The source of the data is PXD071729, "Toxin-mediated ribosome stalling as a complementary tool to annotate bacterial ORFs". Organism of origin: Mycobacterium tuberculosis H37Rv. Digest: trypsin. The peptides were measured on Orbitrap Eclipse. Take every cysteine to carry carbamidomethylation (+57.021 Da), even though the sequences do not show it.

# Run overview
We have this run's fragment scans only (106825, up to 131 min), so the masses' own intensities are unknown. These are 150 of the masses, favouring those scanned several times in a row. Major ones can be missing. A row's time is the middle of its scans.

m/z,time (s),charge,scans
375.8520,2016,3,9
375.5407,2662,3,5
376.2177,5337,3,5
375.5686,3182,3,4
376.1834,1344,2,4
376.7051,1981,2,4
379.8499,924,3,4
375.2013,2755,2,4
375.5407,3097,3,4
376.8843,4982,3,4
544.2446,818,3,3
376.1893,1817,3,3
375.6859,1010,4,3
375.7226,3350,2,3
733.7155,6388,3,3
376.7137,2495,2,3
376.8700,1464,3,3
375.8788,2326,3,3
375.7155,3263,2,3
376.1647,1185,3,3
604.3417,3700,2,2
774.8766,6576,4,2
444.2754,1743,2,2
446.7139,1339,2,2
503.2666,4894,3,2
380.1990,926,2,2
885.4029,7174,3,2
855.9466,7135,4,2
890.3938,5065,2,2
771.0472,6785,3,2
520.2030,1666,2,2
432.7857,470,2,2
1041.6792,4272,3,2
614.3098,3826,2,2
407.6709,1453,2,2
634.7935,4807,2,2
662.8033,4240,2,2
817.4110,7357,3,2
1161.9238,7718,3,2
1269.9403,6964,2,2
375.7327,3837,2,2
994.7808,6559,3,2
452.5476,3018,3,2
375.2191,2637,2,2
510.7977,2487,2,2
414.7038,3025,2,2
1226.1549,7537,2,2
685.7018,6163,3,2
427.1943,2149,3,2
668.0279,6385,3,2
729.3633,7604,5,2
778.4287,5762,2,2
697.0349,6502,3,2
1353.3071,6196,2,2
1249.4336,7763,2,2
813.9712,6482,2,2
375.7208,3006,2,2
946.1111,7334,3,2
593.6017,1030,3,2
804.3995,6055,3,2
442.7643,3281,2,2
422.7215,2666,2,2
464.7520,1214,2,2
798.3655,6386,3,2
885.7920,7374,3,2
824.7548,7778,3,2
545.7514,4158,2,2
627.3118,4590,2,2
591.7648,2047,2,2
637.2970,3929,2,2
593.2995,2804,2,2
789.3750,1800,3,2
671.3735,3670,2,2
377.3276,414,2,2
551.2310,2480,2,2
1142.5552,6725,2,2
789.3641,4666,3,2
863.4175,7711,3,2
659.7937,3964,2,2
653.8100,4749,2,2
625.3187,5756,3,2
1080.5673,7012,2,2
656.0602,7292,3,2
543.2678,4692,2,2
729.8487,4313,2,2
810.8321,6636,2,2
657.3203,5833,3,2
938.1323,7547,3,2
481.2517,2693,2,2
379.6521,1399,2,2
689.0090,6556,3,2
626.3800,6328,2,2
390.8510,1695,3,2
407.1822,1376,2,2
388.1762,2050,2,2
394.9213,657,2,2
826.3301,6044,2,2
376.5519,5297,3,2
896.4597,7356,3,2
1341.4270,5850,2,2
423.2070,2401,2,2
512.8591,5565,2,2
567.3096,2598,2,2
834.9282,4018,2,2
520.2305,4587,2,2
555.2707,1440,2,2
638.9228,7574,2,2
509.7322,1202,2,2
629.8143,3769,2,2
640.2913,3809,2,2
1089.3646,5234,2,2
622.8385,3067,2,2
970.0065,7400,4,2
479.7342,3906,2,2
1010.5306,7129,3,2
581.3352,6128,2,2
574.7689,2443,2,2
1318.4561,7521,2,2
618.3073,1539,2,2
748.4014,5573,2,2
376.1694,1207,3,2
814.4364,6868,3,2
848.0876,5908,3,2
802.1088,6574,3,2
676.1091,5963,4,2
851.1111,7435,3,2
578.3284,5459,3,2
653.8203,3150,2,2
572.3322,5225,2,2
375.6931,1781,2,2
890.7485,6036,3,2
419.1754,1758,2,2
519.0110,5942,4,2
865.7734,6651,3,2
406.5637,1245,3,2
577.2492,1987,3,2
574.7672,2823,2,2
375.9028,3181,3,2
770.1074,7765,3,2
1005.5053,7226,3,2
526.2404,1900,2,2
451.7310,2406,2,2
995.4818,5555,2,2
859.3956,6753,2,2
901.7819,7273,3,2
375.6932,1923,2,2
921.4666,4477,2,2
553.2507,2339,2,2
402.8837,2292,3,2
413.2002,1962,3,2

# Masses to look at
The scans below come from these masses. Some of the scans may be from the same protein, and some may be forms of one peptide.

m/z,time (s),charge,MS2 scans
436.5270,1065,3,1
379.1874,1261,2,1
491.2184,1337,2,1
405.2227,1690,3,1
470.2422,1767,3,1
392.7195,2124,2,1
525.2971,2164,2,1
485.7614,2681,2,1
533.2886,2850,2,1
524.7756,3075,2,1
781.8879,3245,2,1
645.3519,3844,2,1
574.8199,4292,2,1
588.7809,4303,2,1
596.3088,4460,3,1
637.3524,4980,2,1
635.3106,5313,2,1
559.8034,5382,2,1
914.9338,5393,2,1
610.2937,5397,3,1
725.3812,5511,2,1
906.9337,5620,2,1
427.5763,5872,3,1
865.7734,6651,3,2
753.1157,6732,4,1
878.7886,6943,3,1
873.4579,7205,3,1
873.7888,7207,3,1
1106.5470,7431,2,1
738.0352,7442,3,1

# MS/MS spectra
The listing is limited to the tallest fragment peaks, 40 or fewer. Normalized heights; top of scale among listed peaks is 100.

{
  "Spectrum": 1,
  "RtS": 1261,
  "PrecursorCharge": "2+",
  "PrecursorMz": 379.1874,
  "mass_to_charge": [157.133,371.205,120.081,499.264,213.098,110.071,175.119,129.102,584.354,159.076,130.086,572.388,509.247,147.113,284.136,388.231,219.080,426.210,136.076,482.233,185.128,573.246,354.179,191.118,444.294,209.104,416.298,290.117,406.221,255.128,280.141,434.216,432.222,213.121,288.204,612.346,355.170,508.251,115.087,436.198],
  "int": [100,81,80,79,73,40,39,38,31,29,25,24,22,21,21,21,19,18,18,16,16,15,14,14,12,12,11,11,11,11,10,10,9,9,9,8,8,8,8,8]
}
Peak identities: 157.133 [a2] | 213.098 [y2] | 110.071 [immonium H] | 509.247 [y6-CH4SO] | 284.136 [y3] | 426.210 [y5] | 185.128 [b2] | 573.246 [y6] | 290.117 [internal-M(ox)AA] | 280.141 [internal-AAH] | 355.170 [y4]
Possible sequences:
  AIM(ox)AAAHG (0.99)

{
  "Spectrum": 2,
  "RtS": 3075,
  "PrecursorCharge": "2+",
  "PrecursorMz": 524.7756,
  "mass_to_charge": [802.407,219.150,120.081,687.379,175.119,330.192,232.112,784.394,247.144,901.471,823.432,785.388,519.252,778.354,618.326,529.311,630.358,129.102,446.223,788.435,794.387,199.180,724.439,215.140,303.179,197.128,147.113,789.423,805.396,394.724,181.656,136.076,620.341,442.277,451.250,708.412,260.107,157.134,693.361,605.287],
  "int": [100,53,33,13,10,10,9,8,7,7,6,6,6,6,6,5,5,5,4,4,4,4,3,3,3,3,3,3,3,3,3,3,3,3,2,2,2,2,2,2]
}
Peak identities: 120.081 [immonium F] | 175.119 [y1] | 901.471 [y7] | 519.252 [b4] | 303.179 [y2]
Possible sequences:
  FELELNQR (0.50)

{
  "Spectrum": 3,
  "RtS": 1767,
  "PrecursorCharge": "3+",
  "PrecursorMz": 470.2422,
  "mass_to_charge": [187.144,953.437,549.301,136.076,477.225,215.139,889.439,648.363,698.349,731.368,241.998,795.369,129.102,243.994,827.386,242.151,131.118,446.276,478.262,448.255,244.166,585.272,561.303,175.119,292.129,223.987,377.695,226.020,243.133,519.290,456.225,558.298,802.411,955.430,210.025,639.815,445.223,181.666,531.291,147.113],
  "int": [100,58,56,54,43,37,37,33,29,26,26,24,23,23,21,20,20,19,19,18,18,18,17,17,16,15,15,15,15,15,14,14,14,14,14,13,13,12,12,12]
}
Peak identities: 953.437 [y9] | 477.225 [y9 2+] | 889.439 [y9-CH4SO] | 731.368 [y7-CH4SO] | 795.369 [y7] | 129.102 [y1-H2O] | 242.151 [b2] | 446.276 [y4] | 561.303 [y5] | 802.411 [y8-CH4SO] | 639.815 [y12-NH3 2+] | 445.223 [y9-CH4SO 2+] | 147.113 [y1]
Possible sequences:
  IQTISASM(ox)DGNKK (0.99)

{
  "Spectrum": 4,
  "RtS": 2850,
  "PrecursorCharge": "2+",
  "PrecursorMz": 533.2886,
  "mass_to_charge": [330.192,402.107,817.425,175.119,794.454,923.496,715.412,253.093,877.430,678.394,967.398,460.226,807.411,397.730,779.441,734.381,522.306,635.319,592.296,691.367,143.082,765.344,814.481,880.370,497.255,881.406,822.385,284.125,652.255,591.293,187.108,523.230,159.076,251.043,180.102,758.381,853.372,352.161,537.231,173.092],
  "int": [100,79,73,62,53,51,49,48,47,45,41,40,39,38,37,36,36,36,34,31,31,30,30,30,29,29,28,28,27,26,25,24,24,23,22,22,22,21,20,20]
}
Peak identities: 175.119 [y1] | 923.496 [y9] | 678.394 [y6] | 779.441 [y7] | 522.306 [y4] | 143.082 [b2]
Possible sequences:
  AAGSTGVAYIR (0.99)
Apparently also in the isolation window: VSDLDAMCR (2+), giving 187.108 [b2] | 537.231 [y4] | 652.255 [y5] | 765.344 [y6] | 880.370 [y7] | 967.398 [y8]

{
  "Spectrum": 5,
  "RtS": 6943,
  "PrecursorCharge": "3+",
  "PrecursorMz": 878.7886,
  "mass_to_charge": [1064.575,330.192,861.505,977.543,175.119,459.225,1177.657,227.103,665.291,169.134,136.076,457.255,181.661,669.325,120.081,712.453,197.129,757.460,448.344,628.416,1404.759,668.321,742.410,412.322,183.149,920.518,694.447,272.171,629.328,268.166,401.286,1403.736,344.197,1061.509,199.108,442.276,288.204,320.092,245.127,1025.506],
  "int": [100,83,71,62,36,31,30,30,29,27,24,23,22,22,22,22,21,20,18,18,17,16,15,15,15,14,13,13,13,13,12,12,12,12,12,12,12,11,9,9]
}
Peak identities: 1064.575 [y9] | 977.543 [y8] | 175.119 [y1] | 459.225 [internal-PVFD] | 1177.657 [y10] | 227.103 [internal-PE] | 169.134 [internal-PV-CO] | 136.076 [immonium Y] | 120.081 [immonium F] | 197.129 [internal-PV] | 757.460 [y6] | 628.416 [y5] | 742.410 [b7] | 920.518 [y7] | 629.328 [b6] | 268.166 [b3] | 401.286 [y3] | 1403.736 [y12] | 344.197 [internal-PVF] | 199.108 [internal-PE-CO] | 288.204 [y2] | 320.092 [internal-GM(ox)D]
Possible sequences:
  VAPVFDLGIGM(ox)DPEISGYENIIIR (0.99)

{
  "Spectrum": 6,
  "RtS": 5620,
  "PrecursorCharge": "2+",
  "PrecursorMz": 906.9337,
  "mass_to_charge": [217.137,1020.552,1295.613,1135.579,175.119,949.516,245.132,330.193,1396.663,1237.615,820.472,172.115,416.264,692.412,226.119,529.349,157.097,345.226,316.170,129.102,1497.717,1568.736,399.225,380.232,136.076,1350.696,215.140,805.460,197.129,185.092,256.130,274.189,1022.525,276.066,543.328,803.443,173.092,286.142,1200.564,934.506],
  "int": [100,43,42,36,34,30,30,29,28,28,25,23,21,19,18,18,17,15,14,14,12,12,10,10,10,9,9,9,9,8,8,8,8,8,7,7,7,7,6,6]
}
Peak identities: 217.137 [a2] | 1020.552 [y9] | 1295.613 [y11] | 1135.579 [y10] | 175.119 [y1] | 949.516 [y8] | 245.132 [b2] | 1396.663 [y12] | 820.472 [y7] | 416.264 [y4] | 692.412 [y6] | 529.349 [y5] | 345.226 [y3] | 316.170 [b3] | 1497.717 [y13] | 1568.736 [y14] | 136.076 [immonium Y] | 274.189 [y2] | 276.066 [internal-CD] | 803.443 [y7-NH3] | 173.092 [internal-AT]
Possible sequences:
  MIATTCDAEQYLAAVR (0.99)

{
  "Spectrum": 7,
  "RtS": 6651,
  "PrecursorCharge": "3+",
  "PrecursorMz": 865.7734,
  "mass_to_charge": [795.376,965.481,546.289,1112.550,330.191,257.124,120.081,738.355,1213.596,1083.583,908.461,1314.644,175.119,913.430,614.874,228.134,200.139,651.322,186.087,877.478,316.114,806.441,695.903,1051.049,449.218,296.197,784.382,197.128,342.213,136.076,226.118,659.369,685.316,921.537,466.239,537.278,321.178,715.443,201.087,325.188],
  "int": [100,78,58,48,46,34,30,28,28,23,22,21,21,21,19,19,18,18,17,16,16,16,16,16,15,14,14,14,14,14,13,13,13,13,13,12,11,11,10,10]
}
Peak identities: 546.289 [y5] | 330.191 [y6 2+] | 120.081 [immonium F] | 1213.596 [b12] | 877.478 [y8] | 806.441 [y7] | 136.076 [immonium Y] | 226.118 [internal-APG] | 659.369 [y6] | 321.178 [y3] | 201.087 [b2]
Possible sequences:
  EAVDFELPAPGSYATGIAFLPQSSK (0.90)

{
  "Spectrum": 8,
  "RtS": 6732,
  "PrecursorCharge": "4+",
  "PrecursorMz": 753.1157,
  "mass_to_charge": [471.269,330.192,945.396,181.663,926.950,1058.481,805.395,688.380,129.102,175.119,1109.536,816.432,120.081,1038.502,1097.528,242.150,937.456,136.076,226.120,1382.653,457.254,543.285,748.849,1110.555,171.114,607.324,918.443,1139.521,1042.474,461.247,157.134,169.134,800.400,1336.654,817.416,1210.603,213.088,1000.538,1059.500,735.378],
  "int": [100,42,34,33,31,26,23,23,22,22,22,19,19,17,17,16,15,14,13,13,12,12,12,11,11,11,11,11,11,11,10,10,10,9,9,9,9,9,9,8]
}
Peak identities: 471.269 [y4] | 945.396 [b10] | 926.950 [y17 2+] | 1058.481 [b11] | 805.395 [y14 2+] | 175.119 [y1] | 1109.536 [y10] | 1038.502 [y9] | 937.456 [y8] | 1382.653 [b15-H2O] | 748.849 [y13 2+] | 918.443 [y17-NH3 2+] | 1139.521 [b12-H2O] | 800.400 [y7] | 1336.654 [y12] | 213.088 [internal-DP]
Possible sequences:
  SKEDADAGGNLVGSVLCNLATHVDDPAQR (0.90)

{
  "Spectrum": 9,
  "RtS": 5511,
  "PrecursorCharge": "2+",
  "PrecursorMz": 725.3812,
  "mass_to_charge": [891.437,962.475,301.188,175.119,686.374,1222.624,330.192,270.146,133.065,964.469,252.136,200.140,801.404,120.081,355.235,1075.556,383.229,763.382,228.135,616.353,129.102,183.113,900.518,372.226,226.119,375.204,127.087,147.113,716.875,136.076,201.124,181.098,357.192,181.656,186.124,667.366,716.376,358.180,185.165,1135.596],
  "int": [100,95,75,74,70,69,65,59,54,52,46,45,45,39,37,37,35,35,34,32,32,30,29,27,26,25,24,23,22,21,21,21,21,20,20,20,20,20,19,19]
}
Peak identities: 891.437 [y9] | 962.475 [b10] | 175.119 [y1] | 1222.624 [y12] | 200.140 [a2] | 120.081 [immonium F] | 1075.556 [y11] | 763.382 [y7] | 228.135 [b2] | 616.353 [b6] | 375.204 [b3] | 716.875 [precursor-NH3 2+] | 357.192 [b3-H2O] | 716.376 [precursor-H2O 2+] | 358.180 [b3-NH3]
Possible sequences:
  QVFLAGASGMALER (0.99)

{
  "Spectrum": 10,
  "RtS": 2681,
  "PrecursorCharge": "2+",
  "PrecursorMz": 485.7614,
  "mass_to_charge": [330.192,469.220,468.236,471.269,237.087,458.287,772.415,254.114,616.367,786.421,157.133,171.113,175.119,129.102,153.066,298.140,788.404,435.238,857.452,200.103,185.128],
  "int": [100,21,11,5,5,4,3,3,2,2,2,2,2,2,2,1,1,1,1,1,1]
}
Peak identities: 772.415 [y7] | 171.113 [a2] | 175.119 [y1] | 435.238 [y8 2+]
Possible sequences:
  TPPVCGALR (0.80)

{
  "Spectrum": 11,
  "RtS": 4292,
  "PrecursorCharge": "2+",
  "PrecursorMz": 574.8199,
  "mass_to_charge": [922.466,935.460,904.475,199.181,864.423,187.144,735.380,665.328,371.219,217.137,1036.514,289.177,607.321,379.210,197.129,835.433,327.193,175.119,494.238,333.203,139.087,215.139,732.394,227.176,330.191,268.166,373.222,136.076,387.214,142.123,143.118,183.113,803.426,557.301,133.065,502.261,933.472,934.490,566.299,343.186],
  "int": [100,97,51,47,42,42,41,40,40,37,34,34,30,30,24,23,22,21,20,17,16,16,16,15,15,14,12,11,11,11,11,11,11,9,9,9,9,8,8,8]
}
Peak identities: 922.466 [y8] | 199.181 [a2] | 665.328 [y5] | 835.433 [y7] | 175.119 [y1] | 227.176 [b2] | 373.222 [y3] | 136.076 [immonium Y] | 502.261 [y4]
Possible sequences:
  LLSGIYEPTR (0.99)
Apparently also in the isolation window: LTAEQLDGFR (2+), giving 215.139 [b2] | 379.210 [y3] | 494.238 [y4] | 607.321 [y5] | 735.380 [y6] | 864.423 [y7] | 935.460 [y8] | 1036.514 [y9]

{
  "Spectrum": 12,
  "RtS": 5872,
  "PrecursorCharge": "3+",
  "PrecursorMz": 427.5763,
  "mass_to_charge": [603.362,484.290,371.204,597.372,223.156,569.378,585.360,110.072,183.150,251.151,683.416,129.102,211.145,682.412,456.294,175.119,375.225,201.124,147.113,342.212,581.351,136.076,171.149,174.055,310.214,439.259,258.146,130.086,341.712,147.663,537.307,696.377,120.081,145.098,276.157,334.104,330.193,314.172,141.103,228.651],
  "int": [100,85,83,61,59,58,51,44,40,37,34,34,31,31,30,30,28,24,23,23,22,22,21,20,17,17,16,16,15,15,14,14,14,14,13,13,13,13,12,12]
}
Peak identities: 110.072 [immonium H] | 175.119 [y1] | 581.351 [y5] | 696.377 [y6] | 145.098 [a2]
Possible sequences:
  TAIWIDHGVIR (0.90)
Apparently also in the isolation window: VRDLLPPIVEK (3+), giving 147.113 [y1] | 276.157 [y2] | 371.204 [b3] | 375.225 [y3] | 484.290 [b4] | 585.360 [y5] | 597.372 [b5] | 682.412 [y6]

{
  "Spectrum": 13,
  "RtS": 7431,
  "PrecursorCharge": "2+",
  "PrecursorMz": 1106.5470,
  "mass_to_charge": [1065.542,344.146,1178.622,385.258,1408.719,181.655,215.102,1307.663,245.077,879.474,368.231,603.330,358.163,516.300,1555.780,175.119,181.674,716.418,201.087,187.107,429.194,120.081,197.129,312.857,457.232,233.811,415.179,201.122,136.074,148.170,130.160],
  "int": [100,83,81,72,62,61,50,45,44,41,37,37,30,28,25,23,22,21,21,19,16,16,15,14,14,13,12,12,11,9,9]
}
Peak identities: 1065.542 [y9] | 344.146 [b3] | 1178.622 [y10] | 385.258 [y3] | 1408.719 [y12] | 215.102 [b2] | 1307.663 [y11] | 245.077 [internal-DE] | 879.474 [y7] | 368.231 [y3-NH3] | 603.330 [y5] | 358.163 [internal-DEI] | 516.300 [y4] | 1555.780 [y13] | 175.119 [y1] | 716.418 [y6] | 201.087 [internal-AE] | 187.107 [a2] | 120.081 [immonium F] | 457.232 [b4] | 201.122 [internal-LS] | 136.074 [immonium Y]
Possible sequences:
  VDEIAEFTELGEYLSMPLR (0.99)

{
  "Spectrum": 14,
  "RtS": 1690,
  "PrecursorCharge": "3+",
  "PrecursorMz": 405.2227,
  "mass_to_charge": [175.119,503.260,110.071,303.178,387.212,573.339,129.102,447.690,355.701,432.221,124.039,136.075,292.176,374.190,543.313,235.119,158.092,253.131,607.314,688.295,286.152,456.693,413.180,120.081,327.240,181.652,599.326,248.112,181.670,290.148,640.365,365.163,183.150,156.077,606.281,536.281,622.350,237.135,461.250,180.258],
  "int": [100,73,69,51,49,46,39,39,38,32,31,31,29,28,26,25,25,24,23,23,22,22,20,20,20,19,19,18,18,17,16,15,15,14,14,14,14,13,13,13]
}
Peak identities: 175.119 [y1] | 503.260 [y4] | 303.178 [y2] | 432.221 [y3] | 158.092 [y1-NH3] | 286.152 [y2-NH3] | 327.240 [b3] | 640.365 [b6]
Possible sequences:
  KVVPDTAAEQR (0.99)

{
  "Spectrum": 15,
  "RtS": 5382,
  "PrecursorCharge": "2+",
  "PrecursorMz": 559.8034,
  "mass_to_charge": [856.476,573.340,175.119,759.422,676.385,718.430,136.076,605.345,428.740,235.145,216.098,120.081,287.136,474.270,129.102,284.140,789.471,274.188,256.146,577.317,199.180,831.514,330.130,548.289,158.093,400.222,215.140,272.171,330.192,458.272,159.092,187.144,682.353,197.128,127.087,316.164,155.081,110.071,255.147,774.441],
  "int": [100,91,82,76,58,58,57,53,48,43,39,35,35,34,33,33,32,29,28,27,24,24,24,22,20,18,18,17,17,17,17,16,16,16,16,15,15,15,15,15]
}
Peak identities: 856.476 [y7] | 573.340 [y5] | 175.119 [y1] | 759.422 [y6] | 136.076 [immonium Y] | 428.740 [y7 2+] | 235.145 [a2] | 474.270 [y4] | 284.140 [internal-PW] | 274.188 [y2] | 256.146 [internal-PW-CO] | 158.093 [y1-NH3] | 159.092 [immonium W]
Possible sequences:
  VYPWVAEVR (0.99)

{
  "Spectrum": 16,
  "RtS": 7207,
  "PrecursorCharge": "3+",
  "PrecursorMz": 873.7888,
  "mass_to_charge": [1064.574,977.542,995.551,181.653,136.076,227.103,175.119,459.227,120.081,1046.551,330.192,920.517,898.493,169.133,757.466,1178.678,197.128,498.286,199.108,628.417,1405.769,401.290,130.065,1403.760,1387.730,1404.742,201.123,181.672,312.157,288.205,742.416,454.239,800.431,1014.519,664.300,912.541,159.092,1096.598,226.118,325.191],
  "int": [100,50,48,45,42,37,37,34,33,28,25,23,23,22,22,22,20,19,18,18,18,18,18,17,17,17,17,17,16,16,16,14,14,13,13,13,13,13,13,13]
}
Peak identities: 1064.574 [y9] | 977.542 [y8] | 136.076 [immonium Y] | 227.103 [internal-PE] | 175.119 [y1] | 459.227 [internal-PVFD] | 120.081 [immonium F] | 1046.551 [y9-H2O] | 920.517 [y7] | 169.133 [internal-PV-CO] | 757.466 [y6] | 197.128 [internal-PV] | 199.108 [internal-PE-CO] | 628.417 [y5] | 401.290 [y3] | 1403.760 [y12] | 201.123 [internal-IS] | 288.205 [y2] | 742.416 [b7]
Possible sequences:
  VAPVFDLGIGMDPEISGYENIIIR with an M+1 precursor (0.90)

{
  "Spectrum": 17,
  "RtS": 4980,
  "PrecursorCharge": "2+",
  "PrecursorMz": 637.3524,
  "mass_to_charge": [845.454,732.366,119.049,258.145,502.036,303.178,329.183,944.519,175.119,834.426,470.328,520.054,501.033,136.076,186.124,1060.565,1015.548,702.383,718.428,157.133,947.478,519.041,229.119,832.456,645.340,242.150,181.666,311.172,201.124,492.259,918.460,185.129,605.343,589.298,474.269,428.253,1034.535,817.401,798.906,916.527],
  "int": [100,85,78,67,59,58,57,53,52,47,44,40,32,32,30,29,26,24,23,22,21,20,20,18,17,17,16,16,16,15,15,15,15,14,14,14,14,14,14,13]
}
Peak identities: 845.454 [y8] | 732.366 [y7] | 258.145 [b3] | 303.178 [y3] | 329.183 [b4] | 944.519 [y9] | 175.119 [y1] | 1015.548 [y10] | 157.133 [internal-LA-CO] | 645.340 [y6] | 242.150 [internal-GLA] | 311.172 [b4-H2O] | 201.124 [internal-LS] | 185.129 [internal-LA] | 428.253 [b5]
Possible sequences:
  SGLAVLSQVDGAR with an M+1 precursor (0.90)
  ALDQQLIVMSR (0.05)
More than one peptide fits the precursor and some of the fragments.

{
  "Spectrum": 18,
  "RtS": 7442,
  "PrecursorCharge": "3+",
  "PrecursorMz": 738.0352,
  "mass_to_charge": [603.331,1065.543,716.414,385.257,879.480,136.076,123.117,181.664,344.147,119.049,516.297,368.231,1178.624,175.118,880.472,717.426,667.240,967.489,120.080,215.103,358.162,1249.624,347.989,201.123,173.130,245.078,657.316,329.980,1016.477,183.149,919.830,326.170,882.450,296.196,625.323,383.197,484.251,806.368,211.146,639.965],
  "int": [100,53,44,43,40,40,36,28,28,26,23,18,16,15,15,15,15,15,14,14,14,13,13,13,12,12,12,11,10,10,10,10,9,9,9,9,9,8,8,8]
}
The same neutral mass as scan 13, at another charge and at about the same time. The peaks in common include that scan's y1, y3, y4, y5, y6, y7, y9 and y10.
Peak identities: 603.331 [y5] | 1065.543 [y9] | 716.414 [y6] | 385.257 [y3] | 879.480 [y7] | 136.076 [immonium Y] | 344.147 [b3] | 516.297 [y4] | 368.231 [y3-NH3] | 1178.624 [y10] | 175.118 [y1] | 120.080 [immonium F] | 215.103 [b2] | 358.162 [internal-DEI] | 201.123 [internal-LS] | 173.130 [internal-LS-CO] | 245.078 [internal-DE] | 657.316 [b6] | 183.149 [internal-PL-CO] | 211.146 [internal-PL]
Possible sequences:
  VDEIAEFTELGEYLSMPLR (0.99)

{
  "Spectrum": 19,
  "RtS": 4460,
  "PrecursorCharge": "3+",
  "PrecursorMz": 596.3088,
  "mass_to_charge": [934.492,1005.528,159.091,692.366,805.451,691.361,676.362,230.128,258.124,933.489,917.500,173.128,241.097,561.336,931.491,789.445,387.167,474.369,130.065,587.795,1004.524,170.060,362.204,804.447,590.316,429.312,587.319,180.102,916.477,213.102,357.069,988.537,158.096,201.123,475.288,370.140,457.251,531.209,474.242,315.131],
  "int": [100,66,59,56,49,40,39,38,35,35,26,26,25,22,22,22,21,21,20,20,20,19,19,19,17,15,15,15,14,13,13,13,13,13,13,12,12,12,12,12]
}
Peak identities: 676.362 [y6] | 917.500 [y9] | 173.128 [a2] | 561.336 [y5] | 789.445 [y7] | 590.316 [precursor-H2O 3+] | 587.319 [y12 2+] | 988.537 [y10] | 201.123 [b2]
Possible sequences:
  TVNEAVGQAGALDTTLAR (0.90)

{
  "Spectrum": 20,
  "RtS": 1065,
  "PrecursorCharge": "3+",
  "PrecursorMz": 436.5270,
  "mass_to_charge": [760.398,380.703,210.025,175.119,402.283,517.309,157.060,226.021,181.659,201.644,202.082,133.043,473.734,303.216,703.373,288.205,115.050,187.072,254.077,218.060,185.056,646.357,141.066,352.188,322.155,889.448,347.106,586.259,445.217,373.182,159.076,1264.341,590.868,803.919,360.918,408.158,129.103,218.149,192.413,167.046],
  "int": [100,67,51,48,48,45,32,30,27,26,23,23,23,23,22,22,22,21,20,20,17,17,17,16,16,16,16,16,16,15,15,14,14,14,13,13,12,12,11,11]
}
Peak identities: 760.398 [y7] | 380.703 [y7 2+] | 175.119 [y1] | 402.283 [y3] | 517.309 [y4] | 201.644 [y3 2+] | 202.082 [b2] | 133.043 [immonium C(cam)] | 473.734 [y9 2+] | 303.216 [y2] | 703.373 [y6] | 115.050 [internal-GG] | 187.072 [internal-GE] | 218.060 [internal-CG] | 185.056 [b2-NH3] | 646.357 [y5] | 352.188 [y6 2+] | 889.448 [y8] | 445.217 [y8 2+] | 159.076 [internal-GE-CO]
Possible sequences:
  SNCGEGGEDVKR (0.99)

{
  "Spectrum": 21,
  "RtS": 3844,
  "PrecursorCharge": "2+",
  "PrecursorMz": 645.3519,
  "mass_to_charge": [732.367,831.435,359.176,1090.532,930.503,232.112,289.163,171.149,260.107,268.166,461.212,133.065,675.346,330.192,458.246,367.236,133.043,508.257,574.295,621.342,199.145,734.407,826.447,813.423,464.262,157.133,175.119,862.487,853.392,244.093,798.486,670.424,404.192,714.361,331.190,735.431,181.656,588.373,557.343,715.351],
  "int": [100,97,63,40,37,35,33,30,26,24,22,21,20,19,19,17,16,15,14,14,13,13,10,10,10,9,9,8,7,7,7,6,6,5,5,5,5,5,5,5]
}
Peak identities: 508.257 [y4] | 621.342 [y5] | 157.133 [a2] | 175.119 [y1] | 862.487 [y7] | 798.486 [y7-CH4SO] | 670.424 [y6-CH4SO] | 557.343 [y5-CH4SO]
Possible sequences:
  ALDQQLIVM(ox)SR (0.90)
Apparently also in the isolation window: VVCVVGTIGDGGR (2+), giving 199.145 [b2] | 289.163 [y3] | 359.176 [b3] | 404.192 [y4] | 458.246 [b4] | 461.212 [y5] | 574.295 [y6] | 675.346 [y7] | 732.367 [y8] | 831.435 [y9] | 930.503 [y10] | 1090.532 [y11]

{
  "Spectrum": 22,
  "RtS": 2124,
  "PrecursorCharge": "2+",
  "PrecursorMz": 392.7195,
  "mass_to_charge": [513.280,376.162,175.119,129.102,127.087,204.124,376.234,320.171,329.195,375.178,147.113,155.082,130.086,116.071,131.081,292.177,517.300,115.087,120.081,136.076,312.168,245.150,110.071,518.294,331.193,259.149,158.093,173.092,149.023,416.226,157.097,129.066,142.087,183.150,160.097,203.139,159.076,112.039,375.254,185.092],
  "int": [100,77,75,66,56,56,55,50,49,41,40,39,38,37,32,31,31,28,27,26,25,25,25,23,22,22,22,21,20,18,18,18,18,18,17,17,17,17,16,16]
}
Peak identities: 513.280 [y5] | 175.119 [y1] | 329.195 [y3] | 131.081 [a2] | 312.168 [y3-NH3] | 158.093 [y1-NH3] | 416.226 [y4] | 159.076 [b2]
Possible sequences:
  SALPSPGR (0.80)

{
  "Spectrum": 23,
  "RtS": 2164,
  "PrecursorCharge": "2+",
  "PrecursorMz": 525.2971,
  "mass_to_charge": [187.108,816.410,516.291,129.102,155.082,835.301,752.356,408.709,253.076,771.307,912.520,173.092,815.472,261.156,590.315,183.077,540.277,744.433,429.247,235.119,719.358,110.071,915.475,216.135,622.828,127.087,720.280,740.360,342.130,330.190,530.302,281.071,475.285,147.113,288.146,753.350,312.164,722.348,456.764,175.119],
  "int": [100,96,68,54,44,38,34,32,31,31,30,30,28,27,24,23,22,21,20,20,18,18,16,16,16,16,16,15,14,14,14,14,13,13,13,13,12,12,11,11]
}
Peak identities: 516.291 [precursor-H2O 2+] | 912.520 [y10] | 815.472 [y9] | 744.433 [y8] | 235.119 [b2] | 110.071 [immonium H] | 530.302 [y6] | 288.146 [b3-H2O] | 456.764 [y10 2+] | 175.119 [y1]
Possible sequences:
  HPATIGGGIAR (0.99)
Apparently also in the isolation window: EAEGGSKVPEDTLNK (3+), giving 147.113 [y1] | 261.156 [y2] | 475.285 [y4] | 590.315 [y5] | 719.358 [y6] | 816.410 [y7] | 915.475 [y8]

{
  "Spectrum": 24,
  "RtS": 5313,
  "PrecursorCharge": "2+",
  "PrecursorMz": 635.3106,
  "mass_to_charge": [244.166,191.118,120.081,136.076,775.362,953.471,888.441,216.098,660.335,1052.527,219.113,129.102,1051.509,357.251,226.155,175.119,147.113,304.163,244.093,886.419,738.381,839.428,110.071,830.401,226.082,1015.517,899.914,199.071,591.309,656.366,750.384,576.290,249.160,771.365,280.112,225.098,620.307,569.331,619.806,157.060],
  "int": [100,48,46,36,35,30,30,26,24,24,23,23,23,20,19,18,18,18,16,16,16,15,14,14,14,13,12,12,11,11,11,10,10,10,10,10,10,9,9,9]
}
Peak identities: 191.118 [a2] | 120.081 [immonium F] | 136.076 [immonium Y] | 775.362 [y6] | 888.441 [y7] | 660.335 [y5] | 219.113 [b2] | 1051.509 [y8] | 175.119 [y1] | 304.163 [y2]
Possible sequences:
  AFYLDLQDER (0.99)
Apparently also in the isolation window: NECFLSHKDDSPDLPK (3+), giving 147.113 [y1] | 244.093 [b2] | 244.166 [y2] | 357.251 [y3] | 569.331 [y5] | 656.366 [y6] | 886.419 [y8]

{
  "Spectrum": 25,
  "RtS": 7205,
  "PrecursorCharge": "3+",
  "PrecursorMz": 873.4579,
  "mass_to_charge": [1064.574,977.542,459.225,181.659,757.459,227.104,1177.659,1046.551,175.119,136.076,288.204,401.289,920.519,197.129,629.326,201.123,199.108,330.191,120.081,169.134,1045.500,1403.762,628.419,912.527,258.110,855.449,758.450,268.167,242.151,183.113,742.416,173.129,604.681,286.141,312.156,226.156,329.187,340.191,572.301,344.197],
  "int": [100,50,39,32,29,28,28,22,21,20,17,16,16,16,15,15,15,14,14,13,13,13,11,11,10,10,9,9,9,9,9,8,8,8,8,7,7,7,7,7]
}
Against scan 5, this peptide measures about 15.99 Da lighter. The peaks in common include scan 5's y3, y5, y6, y7, y8, y9, y10 and y12.
Peak identities: 1064.574 [y9] | 977.542 [y8] | 459.225 [internal-PVFD] | 757.459 [y6] | 227.104 [internal-PE] | 1177.659 [y10] | 1046.551 [y9-H2O] | 175.119 [y1] | 136.076 [immonium Y] | 288.204 [y2] | 401.289 [y3] | 920.519 [y7] | 197.129 [internal-PV] | 629.326 [b6] | 201.123 [internal-IS] | 199.108 [internal-PE-CO] | 120.081 [immonium F] | 169.134 [internal-PV-CO] | 1403.762 [y12] | 628.419 [y5] | 912.527 [b9] | 268.167 [b3] | 183.113 [internal-IS-H2O] | 742.416 [b7] | 173.129 [internal-IS-CO] | 286.141 [internal-DLG] | 344.197 [internal-PVF]
Possible sequences:
  VAPVFDLGIGMDPEISGYENIIIR (0.99)

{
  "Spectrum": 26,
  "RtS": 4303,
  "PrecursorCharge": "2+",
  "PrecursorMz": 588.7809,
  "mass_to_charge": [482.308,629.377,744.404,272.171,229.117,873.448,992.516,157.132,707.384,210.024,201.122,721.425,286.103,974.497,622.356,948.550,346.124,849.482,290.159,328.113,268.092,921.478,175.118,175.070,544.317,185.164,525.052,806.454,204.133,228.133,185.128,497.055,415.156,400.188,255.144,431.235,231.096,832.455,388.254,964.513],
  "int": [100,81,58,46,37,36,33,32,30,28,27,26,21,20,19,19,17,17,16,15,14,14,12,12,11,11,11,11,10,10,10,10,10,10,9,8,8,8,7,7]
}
Peak identities: 482.308 [y4] | 629.377 [y5] | 744.404 [y6] | 272.171 [y2] | 873.448 [y7] | 286.103 [b3-H2O] | 974.497 [y8] | 346.124 [internal-TED] | 328.113 [internal-TED-H2O] | 175.118 [y1] | 175.070 [a2] | 255.144 [y2-NH3] | 231.096 [internal-TE]
Possible sequences:
  DSTEDFPIPR (0.99)

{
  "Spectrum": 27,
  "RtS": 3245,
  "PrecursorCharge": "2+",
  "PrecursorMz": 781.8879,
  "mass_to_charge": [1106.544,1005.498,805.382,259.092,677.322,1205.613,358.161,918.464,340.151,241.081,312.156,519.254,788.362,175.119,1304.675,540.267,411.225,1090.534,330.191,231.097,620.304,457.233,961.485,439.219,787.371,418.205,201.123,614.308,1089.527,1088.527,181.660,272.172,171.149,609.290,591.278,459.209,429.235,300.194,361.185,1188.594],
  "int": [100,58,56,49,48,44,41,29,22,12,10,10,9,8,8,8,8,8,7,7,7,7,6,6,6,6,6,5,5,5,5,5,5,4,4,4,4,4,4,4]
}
Peak identities: 1106.544 [y11] | 1005.498 [y10] | 805.382 [y8] | 259.092 [b2] | 677.322 [y7] | 1205.613 [y12] | 358.161 [b3] | 918.464 [y9] | 340.151 [b3-H2O] | 241.081 [b2-H2O] | 519.254 [y5] | 788.362 [y8-NH3] | 175.119 [y1] | 1304.675 [y13] | 540.267 [b5-H2O] | 231.097 [a2] | 620.304 [y6] | 457.233 [b4] | 439.219 [b4-H2O] | 787.371 [y8-H2O] | 418.205 [y4] | 201.123 [internal-VT] | 1089.527 [y11-NH3] | 1088.527 [y11-H2O] | 429.235 [a4] | 300.194 [internal-VVT] | 361.185 [y3] | 1188.594 [y12-NH3]
Possible sequences:
  EEVVTSLQGTTGGER (0.99)

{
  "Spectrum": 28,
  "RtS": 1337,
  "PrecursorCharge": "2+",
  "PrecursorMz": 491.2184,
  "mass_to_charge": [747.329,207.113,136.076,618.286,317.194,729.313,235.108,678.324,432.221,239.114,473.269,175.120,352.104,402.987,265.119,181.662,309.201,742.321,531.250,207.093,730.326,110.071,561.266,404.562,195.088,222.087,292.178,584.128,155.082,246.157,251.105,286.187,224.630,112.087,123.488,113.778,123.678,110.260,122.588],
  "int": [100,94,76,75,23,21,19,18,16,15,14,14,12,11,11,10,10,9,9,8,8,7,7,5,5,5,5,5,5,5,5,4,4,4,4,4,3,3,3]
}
Peak identities: 747.329 [y7] | 207.113 [a2] | 136.076 [immonium Y] | 618.286 [y6] | 317.194 [y3] | 729.313 [y7-H2O] | 235.108 [b2] | 432.221 [y4] | 175.120 [y1] | 561.266 [y5] | 246.157 [y2] | 112.087 [immonium R-NH3]
Possible sequences:
  AYEGEDAAR (0.99)

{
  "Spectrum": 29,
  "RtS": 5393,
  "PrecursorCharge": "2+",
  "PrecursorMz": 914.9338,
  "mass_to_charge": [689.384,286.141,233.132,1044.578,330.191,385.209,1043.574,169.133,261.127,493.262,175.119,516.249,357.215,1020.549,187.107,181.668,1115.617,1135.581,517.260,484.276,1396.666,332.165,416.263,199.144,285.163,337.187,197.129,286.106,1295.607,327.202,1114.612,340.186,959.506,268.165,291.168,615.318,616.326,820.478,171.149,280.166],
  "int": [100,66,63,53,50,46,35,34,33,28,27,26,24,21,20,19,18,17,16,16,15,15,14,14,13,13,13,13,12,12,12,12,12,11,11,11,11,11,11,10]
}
Compared with scan 6, the neutral mass is about 16.00 Da heavier. The peaks in common include that scan's y1, y4, y7, y9, y10, y11 and y12. Moved by the same mass: that scan's b2 to 261.127, b3 to 332.165.
Peak identities: 233.132 [a2] | 261.127 [b2] | 175.119 [y1] | 516.249 [b5-H2O] | 1020.549 [y9] | 1135.581 [y10] | 1396.666 [y12] | 332.165 [b3] | 416.263 [y4] | 197.129 [b2-CH4SO] | 1295.607 [y11] | 268.165 [b3-CH4SO] | 820.478 [y7]
Possible sequences:
  M(ox)IATTCDAEQYLAAVR (0.99)
Apparently also in the isolation window: VADVVMVAPGSIPVTTSGK (2+), giving 286.141 [b3] | 291.168 [y3] | 385.209 [b4] | 484.276 [b5] | 493.262 [y5] | 615.318 [b6] | 689.384 [y7] | 1043.574 [y11] | 1114.612 [y12]

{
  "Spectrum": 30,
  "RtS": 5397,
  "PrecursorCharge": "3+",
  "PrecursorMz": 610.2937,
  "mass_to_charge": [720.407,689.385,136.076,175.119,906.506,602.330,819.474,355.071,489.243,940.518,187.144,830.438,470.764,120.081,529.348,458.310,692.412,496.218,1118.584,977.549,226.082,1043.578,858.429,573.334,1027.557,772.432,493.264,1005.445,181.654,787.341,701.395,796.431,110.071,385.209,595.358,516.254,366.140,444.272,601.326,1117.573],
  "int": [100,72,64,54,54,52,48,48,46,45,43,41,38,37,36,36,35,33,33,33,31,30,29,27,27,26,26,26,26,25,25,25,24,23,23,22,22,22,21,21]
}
Against scan 6, this peptide measures about 16.01 Da heavier. Recurring here: scan 6's y1, y5 and y6.
Peak identities: 136.076 [immonium Y] | 175.119 [y1] | 529.348 [y5] | 692.412 [y6] | 516.254 [b5-H2O] | 1117.573 [y10-H2O]
Possible sequences:
  M(ox)IATTCDAEQYLAAVR (0.60)
Apparently also in the isolation window: ENASVFDVALR (2+), giving 458.310 [y4] | 573.334 [y5] | 720.407 [y6] | 819.474 [y7] | 906.506 [y8]

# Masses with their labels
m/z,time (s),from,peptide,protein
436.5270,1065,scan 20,SNCGEGGEDVKR,gltB
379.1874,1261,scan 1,AIM(ox)AAAHG,gltB
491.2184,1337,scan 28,AYEGEDAAR,rfbE
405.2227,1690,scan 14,KVVPDTAAEQR,xseA
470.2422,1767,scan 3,IQTISASM(ox)DGNKK,tgs2
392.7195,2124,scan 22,SALPSPGR (uncertain),"tgs2, if the peptide is right"
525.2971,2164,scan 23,HPATIGGGIAR,tgs2
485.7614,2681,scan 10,TPPVCGALR (uncertain),"lipC, if the peptide is right"
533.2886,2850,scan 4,AAGSTGVAYIR,lipC
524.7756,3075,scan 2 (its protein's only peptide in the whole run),FELELNQR (uncertain),"Uncharacterized protein (A0A916PAC7), if the peptide is right (rests on one peptide)"
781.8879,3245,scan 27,EEVVTSLQGTTGGER,gltB
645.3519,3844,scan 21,ALDQQLIVM(ox)SR,gltB
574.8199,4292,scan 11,LLSGIYEPTR,rfbE
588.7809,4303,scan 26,DSTEDFPIPR,Conserved protein (O53740)
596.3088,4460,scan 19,TVNEAVGQAGALDTTLAR,gltB
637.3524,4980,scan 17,SGLAVLSQVDGAR with an M+1 precursor,Rv2074
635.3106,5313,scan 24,AFYLDLQDER,gltB
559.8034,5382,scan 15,VYPWVAEVR,gltB
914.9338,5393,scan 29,M(ox)IATTCDAEQYLAAVR,Conserved protein (O53740)
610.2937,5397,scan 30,M(ox)IATTCDAEQYLAAVR (uncertain),"Conserved protein (O53740), if the peptide is right"
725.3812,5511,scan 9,QVFLAGASGMALER,gltB
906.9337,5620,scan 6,MIATTCDAEQYLAAVR,Conserved protein (O53740)
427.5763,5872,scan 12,TAIWIDHGVIR,rfbE
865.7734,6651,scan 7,EAVDFELPAPGSYATGIAFLPQSSK,gltB
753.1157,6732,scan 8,SKEDADAGGNLVGSVLCNLATHVDDPAQR,tgs2
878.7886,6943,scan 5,VAPVFDLGIGM(ox)DPEISGYENIIIR,rfbE
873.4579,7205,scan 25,VAPVFDLGIGMDPEISGYENIIIR,rfbE
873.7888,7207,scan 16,VAPVFDLGIGMDPEISGYENIIIR with an M+1 precursor,rfbE
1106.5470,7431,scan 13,VDEIAEFTELGEYLSMPLR,rfbE
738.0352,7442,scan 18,VDEIAEFTELGEYLSMPLR,rfbE

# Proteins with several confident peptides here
- Scans 1, 7, 9, 15, 19, 20, 21, 24 and 27: 9 peptides of Glutamate synthase [NADPH] large chain (gltB, P96218). These scans cover residues 74-98, 144-157, 208-217, 532-546, 916-927, 983-991, 1191-1208, 1247-1257 and 1520-1527 of its 1527 residues.
- Scans 3, 8 and 23: 3 peptides of Probable diacyglycerol O-acyltransferase tgs2 (tgs2, P9WKC7). These scans cover residues 60-70 and 295-336 of its 454 residues. Scan 22 may belong here too.
- Scans 5, 11, 12, 13, 16, 18, 25 and 28: 5 peptides of Probable O-antigen/lipopolysaccharide transport ATP-binding protein ABC transporter RfbE (rfbE, P72047). These scans cover residues 82-91, 100-123, 138-156, 226-236 and 247-255 of its 273 residues.
- Scans 6, 26 and 29: 2 peptides of Conserved protein (Rv0455c, O53740). These scans cover residues 31-40 and 42-57 of its 148 residues. Scan 30 may belong here too.